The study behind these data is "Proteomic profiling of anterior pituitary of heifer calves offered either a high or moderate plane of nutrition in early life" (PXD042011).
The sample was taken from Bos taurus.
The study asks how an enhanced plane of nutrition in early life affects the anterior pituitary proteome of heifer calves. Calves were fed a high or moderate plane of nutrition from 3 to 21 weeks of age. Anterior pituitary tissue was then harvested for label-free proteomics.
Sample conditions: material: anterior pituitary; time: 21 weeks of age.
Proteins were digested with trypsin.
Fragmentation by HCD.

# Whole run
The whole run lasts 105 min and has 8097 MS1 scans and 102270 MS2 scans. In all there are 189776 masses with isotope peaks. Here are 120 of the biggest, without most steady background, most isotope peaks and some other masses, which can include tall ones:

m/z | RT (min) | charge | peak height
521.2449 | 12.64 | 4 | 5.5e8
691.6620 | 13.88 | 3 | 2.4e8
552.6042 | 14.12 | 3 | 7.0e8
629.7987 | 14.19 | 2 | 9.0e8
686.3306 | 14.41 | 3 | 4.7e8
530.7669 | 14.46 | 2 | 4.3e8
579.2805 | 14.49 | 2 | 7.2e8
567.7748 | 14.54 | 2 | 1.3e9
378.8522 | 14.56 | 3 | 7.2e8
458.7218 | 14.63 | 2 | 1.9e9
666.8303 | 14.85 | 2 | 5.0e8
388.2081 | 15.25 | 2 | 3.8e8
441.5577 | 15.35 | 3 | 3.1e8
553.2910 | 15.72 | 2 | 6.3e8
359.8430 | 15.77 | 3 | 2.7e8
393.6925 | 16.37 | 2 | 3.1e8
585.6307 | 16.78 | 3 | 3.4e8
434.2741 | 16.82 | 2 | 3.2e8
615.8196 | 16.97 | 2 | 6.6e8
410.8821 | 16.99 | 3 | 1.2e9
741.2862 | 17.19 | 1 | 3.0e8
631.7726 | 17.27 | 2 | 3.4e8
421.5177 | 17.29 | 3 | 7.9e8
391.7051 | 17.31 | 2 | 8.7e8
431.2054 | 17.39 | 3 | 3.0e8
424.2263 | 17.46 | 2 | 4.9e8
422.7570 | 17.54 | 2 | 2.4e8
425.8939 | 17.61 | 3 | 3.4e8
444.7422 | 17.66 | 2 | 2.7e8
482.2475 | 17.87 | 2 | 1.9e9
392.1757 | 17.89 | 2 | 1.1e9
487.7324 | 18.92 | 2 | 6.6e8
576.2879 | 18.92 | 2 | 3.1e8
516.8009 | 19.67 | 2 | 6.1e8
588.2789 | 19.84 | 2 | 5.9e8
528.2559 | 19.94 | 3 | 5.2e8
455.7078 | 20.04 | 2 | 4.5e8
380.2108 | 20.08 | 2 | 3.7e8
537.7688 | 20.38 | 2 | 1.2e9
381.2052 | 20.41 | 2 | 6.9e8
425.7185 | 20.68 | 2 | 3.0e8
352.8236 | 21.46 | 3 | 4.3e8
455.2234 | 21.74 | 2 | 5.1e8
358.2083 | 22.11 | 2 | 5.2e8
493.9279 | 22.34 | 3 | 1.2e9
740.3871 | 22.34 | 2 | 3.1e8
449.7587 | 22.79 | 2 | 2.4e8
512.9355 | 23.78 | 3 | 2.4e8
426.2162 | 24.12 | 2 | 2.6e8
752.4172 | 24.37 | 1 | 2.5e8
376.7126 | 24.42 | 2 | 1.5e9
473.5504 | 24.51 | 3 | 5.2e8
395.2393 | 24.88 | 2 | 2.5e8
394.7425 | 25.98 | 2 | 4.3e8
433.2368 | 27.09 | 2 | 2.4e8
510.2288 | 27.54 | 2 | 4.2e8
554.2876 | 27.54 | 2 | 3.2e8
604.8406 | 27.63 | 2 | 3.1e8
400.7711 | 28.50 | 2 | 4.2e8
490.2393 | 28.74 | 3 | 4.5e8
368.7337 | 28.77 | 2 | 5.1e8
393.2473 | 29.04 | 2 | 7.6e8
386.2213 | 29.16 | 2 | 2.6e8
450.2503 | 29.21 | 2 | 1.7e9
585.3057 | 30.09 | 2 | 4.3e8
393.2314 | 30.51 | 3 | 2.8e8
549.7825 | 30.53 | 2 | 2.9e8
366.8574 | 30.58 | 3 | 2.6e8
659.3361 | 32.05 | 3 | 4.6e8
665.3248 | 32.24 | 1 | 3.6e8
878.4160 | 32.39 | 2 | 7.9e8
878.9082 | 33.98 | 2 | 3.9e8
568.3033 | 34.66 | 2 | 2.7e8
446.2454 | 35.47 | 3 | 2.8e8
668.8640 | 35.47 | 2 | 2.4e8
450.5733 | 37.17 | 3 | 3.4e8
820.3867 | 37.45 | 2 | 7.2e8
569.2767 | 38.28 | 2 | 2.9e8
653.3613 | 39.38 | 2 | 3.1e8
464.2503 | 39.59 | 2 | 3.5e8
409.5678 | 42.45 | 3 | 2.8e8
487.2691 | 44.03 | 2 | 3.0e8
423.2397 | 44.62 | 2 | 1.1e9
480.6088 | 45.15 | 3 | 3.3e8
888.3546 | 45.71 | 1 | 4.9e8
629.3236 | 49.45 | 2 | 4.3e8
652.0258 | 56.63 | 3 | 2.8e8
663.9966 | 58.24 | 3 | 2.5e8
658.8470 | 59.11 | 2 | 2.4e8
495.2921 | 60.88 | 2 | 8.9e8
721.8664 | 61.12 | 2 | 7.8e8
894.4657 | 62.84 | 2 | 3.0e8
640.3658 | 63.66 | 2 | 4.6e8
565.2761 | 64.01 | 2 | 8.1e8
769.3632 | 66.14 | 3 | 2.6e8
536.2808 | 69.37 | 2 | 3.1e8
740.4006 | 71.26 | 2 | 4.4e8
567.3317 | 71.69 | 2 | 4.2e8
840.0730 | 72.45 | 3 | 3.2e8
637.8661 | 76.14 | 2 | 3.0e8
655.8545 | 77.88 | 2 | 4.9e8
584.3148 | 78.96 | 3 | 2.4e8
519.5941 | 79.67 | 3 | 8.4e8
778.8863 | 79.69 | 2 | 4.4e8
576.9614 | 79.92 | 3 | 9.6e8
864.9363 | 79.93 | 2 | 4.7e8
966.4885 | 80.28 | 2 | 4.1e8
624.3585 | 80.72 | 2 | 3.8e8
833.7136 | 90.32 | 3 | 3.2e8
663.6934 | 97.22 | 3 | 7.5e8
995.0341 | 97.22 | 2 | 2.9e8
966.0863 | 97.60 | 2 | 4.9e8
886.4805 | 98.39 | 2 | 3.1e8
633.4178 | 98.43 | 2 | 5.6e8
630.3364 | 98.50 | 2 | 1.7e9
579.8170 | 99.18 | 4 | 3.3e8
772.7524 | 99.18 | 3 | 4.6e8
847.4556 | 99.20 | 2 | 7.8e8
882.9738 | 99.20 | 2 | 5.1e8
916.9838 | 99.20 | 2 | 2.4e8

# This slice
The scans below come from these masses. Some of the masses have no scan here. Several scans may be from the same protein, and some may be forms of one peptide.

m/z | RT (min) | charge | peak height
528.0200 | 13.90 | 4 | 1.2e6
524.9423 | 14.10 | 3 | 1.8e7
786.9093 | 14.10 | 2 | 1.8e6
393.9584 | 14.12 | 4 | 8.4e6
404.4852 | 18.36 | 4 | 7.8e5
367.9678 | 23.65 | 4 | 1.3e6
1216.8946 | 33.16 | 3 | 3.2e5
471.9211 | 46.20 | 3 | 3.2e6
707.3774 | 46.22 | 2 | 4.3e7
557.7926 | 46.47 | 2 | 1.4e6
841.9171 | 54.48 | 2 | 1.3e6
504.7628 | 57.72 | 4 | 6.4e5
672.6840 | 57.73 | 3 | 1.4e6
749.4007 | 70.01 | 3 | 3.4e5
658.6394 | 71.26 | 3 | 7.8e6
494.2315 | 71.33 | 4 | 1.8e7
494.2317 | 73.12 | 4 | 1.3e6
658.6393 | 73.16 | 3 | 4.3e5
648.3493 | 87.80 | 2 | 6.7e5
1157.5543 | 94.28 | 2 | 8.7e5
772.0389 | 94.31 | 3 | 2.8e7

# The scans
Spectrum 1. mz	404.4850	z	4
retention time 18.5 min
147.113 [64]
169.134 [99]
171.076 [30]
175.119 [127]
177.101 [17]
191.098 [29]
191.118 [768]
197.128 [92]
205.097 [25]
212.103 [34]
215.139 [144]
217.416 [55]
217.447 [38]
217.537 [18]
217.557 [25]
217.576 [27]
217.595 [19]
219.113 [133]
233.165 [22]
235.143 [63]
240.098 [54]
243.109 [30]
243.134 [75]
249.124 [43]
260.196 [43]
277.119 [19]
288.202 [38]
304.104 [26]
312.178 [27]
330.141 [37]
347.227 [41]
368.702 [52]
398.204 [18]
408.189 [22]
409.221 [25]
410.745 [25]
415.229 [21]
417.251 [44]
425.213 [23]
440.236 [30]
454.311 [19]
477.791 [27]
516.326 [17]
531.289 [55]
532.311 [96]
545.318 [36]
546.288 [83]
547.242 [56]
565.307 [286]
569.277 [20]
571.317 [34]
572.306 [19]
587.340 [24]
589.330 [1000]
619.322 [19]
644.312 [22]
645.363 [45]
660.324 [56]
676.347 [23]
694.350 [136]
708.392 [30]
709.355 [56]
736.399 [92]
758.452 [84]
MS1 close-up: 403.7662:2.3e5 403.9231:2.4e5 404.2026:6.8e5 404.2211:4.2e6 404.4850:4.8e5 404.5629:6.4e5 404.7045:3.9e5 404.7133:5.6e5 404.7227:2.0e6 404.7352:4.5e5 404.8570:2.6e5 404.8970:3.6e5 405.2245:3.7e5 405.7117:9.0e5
Best candidate: RIIAHTQLLEQHR
Conf.: probable
Labelled peaks:
y1: 175.119
y2: 312.178
b7²⁺: 410.745
y3: 440.236
b4: 454.311
y4: 569.277
y9-H2O²⁺: 572.306

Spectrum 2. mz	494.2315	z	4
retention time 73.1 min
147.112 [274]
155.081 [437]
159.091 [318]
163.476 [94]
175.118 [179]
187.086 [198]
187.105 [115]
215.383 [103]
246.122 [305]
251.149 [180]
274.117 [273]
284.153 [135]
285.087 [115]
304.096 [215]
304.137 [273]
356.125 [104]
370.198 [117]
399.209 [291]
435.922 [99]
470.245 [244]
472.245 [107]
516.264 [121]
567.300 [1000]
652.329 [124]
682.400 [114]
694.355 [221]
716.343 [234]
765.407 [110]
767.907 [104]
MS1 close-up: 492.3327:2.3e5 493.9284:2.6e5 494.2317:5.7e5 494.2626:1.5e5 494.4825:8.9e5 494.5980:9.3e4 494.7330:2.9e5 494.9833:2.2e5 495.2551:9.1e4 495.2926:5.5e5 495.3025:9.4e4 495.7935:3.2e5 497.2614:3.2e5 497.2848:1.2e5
Best candidate: GPSWDPFRDWYPAHSR
Conf.: probable
Labelled peaks:
b2: 155.081
W immonium: 159.091
y1: 175.118
internal-SW-CO: 246.122
internal-SW: 274.117
y5²⁺: 284.153
y3: 399.209
y4: 470.245
y5: 567.300
y11²⁺: 716.343

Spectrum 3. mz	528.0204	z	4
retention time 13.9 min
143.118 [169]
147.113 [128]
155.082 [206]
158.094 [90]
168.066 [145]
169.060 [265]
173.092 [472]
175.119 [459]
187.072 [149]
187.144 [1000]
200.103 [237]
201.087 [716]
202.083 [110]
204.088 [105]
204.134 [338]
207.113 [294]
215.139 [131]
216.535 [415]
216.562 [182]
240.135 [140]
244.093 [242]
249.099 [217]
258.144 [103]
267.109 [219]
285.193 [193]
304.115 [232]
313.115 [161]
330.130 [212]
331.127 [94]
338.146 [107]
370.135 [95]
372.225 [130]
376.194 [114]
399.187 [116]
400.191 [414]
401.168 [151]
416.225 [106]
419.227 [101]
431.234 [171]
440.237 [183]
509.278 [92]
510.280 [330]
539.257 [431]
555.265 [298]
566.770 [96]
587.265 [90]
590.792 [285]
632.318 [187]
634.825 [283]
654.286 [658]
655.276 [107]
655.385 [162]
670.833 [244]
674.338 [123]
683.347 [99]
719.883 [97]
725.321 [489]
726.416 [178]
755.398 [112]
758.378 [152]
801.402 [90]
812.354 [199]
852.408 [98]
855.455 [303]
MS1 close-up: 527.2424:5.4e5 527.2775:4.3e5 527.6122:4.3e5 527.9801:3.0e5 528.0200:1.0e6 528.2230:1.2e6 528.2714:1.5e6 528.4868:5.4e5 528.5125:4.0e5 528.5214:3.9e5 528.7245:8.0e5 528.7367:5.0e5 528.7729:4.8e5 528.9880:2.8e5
Best candidate: TLKEEAEKPEEAAKDQHR
Conf.: probable
Labelled peaks:
y1-NH3: 158.094
y1: 175.119
a2: 187.144
b2: 215.139
y3: 440.237
y4: 555.265
y10²⁺: 590.792
y16³⁺: 632.318
y5: 683.347
b7: 801.402

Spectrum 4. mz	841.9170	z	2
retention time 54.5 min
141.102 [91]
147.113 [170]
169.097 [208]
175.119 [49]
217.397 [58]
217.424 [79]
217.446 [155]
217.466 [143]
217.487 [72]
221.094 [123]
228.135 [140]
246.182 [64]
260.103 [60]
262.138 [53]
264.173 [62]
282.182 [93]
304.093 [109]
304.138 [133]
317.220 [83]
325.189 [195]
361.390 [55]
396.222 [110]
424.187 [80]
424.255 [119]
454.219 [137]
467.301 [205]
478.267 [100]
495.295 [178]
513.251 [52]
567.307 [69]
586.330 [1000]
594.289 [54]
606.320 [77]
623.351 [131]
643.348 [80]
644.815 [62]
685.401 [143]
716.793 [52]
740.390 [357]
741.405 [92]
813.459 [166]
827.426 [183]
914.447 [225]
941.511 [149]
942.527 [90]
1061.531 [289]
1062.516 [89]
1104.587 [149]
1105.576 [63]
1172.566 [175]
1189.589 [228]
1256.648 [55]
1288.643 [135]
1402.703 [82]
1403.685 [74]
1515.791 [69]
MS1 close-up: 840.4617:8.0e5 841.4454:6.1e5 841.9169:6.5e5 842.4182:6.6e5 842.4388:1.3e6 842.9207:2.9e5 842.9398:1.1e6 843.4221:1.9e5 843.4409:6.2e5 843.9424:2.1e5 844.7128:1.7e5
Best candidate: YGATWYQQVPGSGLR
Conf.: confident
Labelled peaks:
y1: 175.119
b2: 221.094
internal-QVP: 325.189
y6: 586.330
y7: 685.401
y8: 813.459
y9: 941.511
y10: 1104.587
Likely interfering peptide: APLNVQFSSPGPGDAVK (2+), giving y1 147.113, b2 169.097, y2 246.182, b3 282.182, y3 317.220, b4 396.222, b5 495.295, b6 623.351, y8 740.390, y9 827.426, y11 1061.531, y12 1189.589, y14 1402.703, y15 1515.791

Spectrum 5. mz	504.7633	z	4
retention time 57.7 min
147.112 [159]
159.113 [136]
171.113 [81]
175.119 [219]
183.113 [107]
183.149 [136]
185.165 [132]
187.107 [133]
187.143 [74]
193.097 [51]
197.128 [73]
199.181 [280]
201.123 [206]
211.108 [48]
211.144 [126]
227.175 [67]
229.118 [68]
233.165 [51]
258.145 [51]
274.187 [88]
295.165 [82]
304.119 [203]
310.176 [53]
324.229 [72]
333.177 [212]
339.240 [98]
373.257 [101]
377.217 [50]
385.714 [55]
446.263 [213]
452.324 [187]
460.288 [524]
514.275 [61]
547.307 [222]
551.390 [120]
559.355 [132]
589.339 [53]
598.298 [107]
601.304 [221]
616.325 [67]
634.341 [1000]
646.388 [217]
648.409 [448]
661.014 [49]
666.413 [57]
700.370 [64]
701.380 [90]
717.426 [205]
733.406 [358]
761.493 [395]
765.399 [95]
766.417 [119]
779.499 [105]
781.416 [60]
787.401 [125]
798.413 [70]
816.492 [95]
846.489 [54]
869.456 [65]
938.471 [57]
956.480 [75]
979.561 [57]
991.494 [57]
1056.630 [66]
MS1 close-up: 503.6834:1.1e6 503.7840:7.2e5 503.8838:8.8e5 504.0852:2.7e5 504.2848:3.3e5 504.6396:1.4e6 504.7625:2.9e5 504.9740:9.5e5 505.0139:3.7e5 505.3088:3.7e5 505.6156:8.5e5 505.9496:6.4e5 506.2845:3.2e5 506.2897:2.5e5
Best candidate: LLQEHGSIFGFSVSHTTR
Conf.: probable
Labelled peaks:
y1: 175.119
a2: 199.181
b2: 227.175
y3: 377.217
y4: 514.275
y5: 601.304
y6: 700.370
b7: 765.399
y7: 787.401
y9: 991.494
Likely interfering peptide: LGIDHYVASVSVVR (3+), giving b2 171.113, y2 274.187, y3 373.257, y4 460.288, y5 559.355, y6 646.388, y7 717.426, b7 798.413, y8 816.492, b8 869.456, b9 956.480, y9 979.561

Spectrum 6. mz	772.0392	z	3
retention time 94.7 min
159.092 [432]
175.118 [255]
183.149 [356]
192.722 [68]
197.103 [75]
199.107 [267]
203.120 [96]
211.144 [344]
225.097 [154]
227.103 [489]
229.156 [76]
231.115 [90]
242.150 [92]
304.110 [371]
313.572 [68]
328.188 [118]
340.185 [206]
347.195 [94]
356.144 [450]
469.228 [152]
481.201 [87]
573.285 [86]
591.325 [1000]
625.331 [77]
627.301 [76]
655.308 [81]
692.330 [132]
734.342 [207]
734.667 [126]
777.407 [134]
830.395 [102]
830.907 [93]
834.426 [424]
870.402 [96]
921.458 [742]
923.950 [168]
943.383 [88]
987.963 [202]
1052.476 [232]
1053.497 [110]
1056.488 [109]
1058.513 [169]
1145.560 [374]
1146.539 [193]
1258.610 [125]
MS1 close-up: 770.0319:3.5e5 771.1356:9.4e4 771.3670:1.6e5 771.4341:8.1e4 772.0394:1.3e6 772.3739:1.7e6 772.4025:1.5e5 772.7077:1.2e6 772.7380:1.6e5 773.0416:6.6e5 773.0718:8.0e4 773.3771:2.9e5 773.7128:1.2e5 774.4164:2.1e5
Best candidate: LPEEWSQWLSHSGWPGYVR
Conf.: confident
Labelled peaks:
W immonium: 159.092
y1: 175.118
a2: 183.149
internal-SH-CO: 197.103
internal-PE-CO: 199.107
b2: 211.144
internal-SH: 225.097
internal-PE: 227.103
b3: 340.185
internal-PEE: 356.144
b4: 469.228
y10²⁺: 573.285
y5: 591.325
b5: 655.308
y18³⁺: 734.342
y6: 777.407
y14²⁺: 830.395
y7: 834.426
b7: 870.402
y8: 921.458
y16²⁺: 987.963
y17²⁺: 1052.476
b8: 1056.488
y9: 1058.513
y10: 1145.560
y11: 1258.610

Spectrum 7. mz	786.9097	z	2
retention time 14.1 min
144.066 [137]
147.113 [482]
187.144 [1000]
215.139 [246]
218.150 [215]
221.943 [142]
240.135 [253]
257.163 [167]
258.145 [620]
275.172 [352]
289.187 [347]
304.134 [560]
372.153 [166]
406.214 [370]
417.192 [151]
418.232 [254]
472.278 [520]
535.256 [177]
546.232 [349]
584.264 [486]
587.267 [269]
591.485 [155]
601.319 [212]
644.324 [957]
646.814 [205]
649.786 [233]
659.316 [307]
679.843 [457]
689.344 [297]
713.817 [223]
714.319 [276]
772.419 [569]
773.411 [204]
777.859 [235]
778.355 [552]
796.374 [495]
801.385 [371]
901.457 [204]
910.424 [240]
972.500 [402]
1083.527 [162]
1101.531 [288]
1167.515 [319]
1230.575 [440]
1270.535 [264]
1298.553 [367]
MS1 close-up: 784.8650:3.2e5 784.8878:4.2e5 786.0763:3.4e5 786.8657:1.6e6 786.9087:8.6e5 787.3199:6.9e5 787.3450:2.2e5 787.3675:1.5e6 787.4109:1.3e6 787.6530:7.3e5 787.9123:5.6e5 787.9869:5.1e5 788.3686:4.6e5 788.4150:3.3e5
Best candidate: TLKEEAEKPEEAAK
Conf.: confident
Labelled peaks:
y1: 147.113
a2: 187.144
b2: 215.139
y2: 218.150
internal-KE-H2O: 240.135
internal-KE: 258.145
y3: 289.187
y4: 418.232
b4: 472.278
b5: 601.319
y6: 644.324
y12²⁺: 679.843
y7: 772.419
y8: 901.457
y9: 972.500
y10-H2O: 1083.527
y10: 1101.531
y11: 1230.575

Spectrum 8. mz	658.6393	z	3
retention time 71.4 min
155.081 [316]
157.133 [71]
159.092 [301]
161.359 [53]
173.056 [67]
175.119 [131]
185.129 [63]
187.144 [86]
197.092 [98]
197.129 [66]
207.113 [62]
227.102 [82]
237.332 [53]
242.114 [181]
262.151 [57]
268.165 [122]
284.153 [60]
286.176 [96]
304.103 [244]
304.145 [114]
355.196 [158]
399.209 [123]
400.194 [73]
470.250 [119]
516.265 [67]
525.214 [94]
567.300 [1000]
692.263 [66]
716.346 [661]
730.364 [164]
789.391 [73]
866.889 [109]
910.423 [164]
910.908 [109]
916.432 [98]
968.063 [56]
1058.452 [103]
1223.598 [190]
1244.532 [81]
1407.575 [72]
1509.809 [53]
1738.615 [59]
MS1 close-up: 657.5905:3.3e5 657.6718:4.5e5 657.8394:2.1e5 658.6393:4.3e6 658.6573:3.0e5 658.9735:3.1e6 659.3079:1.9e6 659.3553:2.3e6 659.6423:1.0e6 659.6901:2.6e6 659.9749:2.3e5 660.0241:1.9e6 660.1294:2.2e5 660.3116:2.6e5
The same neutral mass as scan 2, at another charge, but 2 min earlier. The peaks in common include that scan's b2, y1, y3, y4, y5, y5²⁺ and y11²⁺.
Best candidate: GPSWDPFRDWYPAHSR
Conf.: confident
Labelled peaks:
b2: 155.081
W immonium: 159.092
y1: 175.119
b3: 242.114
y2: 262.151
y5²⁺: 284.153
y3: 399.209
y4: 470.250
b5-H2O: 525.214
y5: 567.300
y11²⁺: 716.346
y6: 730.364
y13²⁺: 866.889
y14²⁺: 910.423
y7: 916.432
b10: 1244.532

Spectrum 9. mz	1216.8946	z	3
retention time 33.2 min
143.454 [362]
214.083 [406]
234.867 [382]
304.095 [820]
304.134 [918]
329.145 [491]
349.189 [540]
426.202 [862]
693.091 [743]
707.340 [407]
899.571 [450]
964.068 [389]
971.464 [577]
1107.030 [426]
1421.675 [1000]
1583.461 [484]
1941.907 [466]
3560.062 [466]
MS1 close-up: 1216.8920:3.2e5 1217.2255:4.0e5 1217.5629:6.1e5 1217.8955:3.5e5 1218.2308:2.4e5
Best candidate: SSGPPPPSGSSGNEAGAGAAAPASQHPMTGTGAVQTEAMK
Conf.: possible
Labelled peaks:
b3-H2O: 214.083
b4: 329.145
y3: 349.189
b5: 426.202
b8: 707.340
y19²⁺: 971.464
y14: 1421.675
y19: 1941.907

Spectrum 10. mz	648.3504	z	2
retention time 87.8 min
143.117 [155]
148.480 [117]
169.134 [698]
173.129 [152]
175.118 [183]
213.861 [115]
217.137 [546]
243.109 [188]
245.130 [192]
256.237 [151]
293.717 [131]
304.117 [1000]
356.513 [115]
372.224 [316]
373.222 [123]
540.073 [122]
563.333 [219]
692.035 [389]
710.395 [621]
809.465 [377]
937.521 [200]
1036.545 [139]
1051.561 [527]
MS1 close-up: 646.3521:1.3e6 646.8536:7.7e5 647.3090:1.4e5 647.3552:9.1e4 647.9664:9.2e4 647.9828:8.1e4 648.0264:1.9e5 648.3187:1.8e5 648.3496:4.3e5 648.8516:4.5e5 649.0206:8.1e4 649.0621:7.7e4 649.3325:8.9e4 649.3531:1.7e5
Best candidate: IMNQVFQFLR
Conf.: confident
Labelled peaks:
y1: 175.118
a2: 217.137
internal-NQ: 243.109
b2: 245.130
y4: 563.333
y5: 710.395
y6: 809.465
y7: 937.521
y8: 1051.561

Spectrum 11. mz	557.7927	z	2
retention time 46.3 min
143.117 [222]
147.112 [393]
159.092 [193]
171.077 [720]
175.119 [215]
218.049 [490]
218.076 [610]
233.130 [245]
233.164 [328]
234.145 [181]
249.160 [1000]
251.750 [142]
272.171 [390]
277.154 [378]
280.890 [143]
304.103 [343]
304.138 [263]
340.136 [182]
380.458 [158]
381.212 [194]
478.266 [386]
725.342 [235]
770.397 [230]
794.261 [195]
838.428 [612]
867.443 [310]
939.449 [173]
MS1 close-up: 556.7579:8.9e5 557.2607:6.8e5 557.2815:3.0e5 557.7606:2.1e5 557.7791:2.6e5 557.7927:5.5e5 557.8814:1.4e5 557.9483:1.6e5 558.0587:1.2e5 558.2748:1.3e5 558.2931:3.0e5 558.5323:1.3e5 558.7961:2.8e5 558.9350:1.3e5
Best candidate: LYLNETFSK
Conf.: confident
Labelled peaks:
y1: 147.112
y2: 234.145
a2: 249.160
b2: 277.154
y3: 381.212
y6: 725.342
y7: 838.428

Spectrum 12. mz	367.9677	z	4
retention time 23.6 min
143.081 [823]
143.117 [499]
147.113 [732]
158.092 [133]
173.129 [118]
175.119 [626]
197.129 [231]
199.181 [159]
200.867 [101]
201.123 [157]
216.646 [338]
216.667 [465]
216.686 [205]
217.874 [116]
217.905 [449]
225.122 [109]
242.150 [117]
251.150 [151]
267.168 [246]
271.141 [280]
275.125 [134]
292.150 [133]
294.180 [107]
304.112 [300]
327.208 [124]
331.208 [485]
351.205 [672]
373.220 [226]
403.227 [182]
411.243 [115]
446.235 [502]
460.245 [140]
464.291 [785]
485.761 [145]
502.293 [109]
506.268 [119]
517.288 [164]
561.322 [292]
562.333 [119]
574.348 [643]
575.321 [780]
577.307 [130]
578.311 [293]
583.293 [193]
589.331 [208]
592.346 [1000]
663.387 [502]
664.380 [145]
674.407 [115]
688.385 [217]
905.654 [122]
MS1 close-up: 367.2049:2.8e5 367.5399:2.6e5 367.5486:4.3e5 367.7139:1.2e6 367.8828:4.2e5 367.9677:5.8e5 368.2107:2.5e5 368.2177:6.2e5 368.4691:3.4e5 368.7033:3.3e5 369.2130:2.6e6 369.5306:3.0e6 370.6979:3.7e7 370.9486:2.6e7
Best candidate: GLRPHLLVHDGVR
Conf.: confident
Labelled peaks:
a2: 143.117
y1-NH3: 158.092
y1: 175.119
y5²⁺: 292.150
y3: 331.208
y4: 446.235
b5: 561.322
y5: 583.293
b11-H2O²⁺: 589.331
b6: 674.407

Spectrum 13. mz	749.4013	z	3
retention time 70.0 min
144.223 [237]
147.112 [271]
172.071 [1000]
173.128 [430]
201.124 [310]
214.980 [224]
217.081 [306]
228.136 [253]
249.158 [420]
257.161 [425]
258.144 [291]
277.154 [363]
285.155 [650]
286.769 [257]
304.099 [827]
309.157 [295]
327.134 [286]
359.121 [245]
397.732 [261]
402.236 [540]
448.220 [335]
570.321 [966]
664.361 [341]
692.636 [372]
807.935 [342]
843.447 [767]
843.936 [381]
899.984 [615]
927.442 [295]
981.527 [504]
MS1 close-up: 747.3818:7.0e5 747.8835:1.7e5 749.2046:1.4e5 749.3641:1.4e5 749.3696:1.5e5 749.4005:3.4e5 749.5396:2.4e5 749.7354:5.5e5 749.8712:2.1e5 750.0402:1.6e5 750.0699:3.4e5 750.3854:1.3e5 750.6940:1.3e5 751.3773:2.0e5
Best candidate: GNIYLAGQNIQDVSLESLRR
Conf.: probable
Labelled peaks:
b2: 172.071
a3: 257.161
b3: 285.155
b4: 448.220
y14²⁺: 807.935
y15²⁺: 843.447
y16²⁺: 899.984
y17²⁺: 981.527

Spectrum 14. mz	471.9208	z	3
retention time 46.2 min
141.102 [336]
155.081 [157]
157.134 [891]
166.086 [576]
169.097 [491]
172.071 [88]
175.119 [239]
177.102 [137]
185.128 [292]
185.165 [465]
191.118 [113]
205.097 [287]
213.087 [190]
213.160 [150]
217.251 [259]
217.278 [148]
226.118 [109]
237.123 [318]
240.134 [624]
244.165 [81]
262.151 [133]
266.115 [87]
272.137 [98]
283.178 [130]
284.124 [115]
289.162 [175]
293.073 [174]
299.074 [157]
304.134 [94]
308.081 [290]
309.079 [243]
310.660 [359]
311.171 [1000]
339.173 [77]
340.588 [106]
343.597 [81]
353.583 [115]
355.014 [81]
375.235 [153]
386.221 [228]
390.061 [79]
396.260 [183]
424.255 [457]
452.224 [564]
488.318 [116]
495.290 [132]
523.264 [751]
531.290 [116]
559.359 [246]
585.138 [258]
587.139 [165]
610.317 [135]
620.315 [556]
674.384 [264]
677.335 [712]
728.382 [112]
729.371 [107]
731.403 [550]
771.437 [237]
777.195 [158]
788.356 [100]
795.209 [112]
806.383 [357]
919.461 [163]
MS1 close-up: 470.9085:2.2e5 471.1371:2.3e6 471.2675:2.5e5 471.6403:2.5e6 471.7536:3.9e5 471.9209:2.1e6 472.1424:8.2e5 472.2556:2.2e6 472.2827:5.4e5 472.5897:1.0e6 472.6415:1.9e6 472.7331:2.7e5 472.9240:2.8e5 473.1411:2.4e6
Best candidate: ALPAAAIEGPAYNR
Conf.: confident
Labelled peaks:
a2: 157.134
y1: 175.119
b2: 185.128
internal-GPA: 226.118
internal-PAA: 240.134
internal-EGP-H2O: 266.115
y2-NH3: 272.137
internal-EGP: 284.124
y2: 289.162
y5²⁺: 310.660
internal-PAAA: 311.171
y6²⁺: 339.173
a5: 396.260
b5: 424.255
y3: 452.224
b6: 495.290
y4: 523.264
y5: 620.315
y6: 677.335
y7: 806.383
y8: 919.461

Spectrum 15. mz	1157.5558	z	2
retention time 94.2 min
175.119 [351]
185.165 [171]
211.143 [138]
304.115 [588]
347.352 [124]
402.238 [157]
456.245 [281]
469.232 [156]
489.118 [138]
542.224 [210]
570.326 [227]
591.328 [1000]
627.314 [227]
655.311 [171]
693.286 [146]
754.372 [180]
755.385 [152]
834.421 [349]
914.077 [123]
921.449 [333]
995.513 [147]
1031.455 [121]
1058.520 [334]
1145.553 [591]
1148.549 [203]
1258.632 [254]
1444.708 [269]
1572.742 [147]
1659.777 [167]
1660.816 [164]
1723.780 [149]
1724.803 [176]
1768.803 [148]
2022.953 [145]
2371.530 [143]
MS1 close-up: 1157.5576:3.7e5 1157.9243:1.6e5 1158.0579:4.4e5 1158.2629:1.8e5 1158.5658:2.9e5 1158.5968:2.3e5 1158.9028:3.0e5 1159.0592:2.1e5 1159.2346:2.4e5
Same neutral mass as scan 6, in a different charge state and at about the same time. The peaks in common include that scan's b5, y1, y5, y7, y8, y9, y10 and y11.
Best candidate: LPEEWSQWLSHSGWPGYVR
Conf.: confident
Labelled peaks:
y1: 175.119
b2: 211.143
b4: 469.232
internal-PEEW: 542.224
y5: 591.328
a5: 627.314
b5: 655.311
y7: 834.421
y8: 921.449
y9: 1058.520
y10: 1145.553
prec-H2O²⁺: 1148.549
y11: 1258.632
y12: 1444.708
y13: 1572.742
y14: 1659.777
b14: 1723.780
b17-H2O: 2022.953

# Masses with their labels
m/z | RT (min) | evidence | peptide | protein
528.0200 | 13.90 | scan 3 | TLKEEAEKPEEAAKDQHR | PRKCSH
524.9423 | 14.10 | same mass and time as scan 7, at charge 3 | TLKEEAEKPEEAAK | PRKCSH
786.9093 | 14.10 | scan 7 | TLKEEAEKPEEAAK | PRKCSH
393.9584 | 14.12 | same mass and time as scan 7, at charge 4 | TLKEEAEKPEEAAK | PRKCSH
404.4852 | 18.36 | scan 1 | RIIAHTQLLEQHR | CAD
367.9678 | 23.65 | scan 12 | GLRPHLLVHDGVR | LHPP
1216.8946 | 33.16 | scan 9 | SSGPPPPSGSSGNEAGAGAAAPASQHPMTGTGAVQTEAMK (uncertain) | CAPRIN1, if the peptide is right
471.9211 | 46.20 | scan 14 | ALPAAAIEGPAYNR | HSPB1
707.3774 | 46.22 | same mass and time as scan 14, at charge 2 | ALPAAAIEGPAYNR | HSPB1
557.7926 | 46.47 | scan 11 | LYLNETFSK | CAD
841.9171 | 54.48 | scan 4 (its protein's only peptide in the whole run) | YGATWYQQVPGSGLR | a variant or close relative of IGL@ (rests on one peptide)
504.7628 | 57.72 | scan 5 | LLQEHGSIFGFSVSHTTR | GUK1
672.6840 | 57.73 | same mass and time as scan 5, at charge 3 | LLQEHGSIFGFSVSHTTR | GUK1
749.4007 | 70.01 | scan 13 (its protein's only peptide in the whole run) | GNIYLAGQNIQDVSLESLRR | ABCB7 (rests on one peptide)
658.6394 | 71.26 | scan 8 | GPSWDPFRDWYPAHSR | HSPB1
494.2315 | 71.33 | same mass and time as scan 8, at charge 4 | GPSWDPFRDWYPAHSR | HSPB1
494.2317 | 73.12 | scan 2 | GPSWDPFRDWYPAHSR | HSPB1
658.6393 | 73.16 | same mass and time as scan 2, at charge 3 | GPSWDPFRDWYPAHSR | HSPB1
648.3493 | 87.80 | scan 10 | IMNQVFQFLR | FKBP15
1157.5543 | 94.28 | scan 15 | LPEEWSQWLSHSGWPGYVR | HSPB1
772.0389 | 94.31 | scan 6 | LPEEWSQWLSHSGWPGYVR | HSPB1

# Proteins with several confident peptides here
- Scans 1 and 11: 2 peptides of Multifunctional protein CAD (CAD, A0AAA9SJJ8). These scans cover residues 848-860 and 1563-1571 of its 2248 residues.
- Scans 2, 6, 8, 14 and 15: 3 peptides of Heat shock protein beta-1 (HSPB1, Q3T149). These scans cover residues 13-28 and 39-71 of its 201 residues.
- Scans 3 and 7: 2 peptides of Glucosidase 2 subunit beta (PRKCSH, Q28034). These scans cover residues 177-194 of its 533 residues.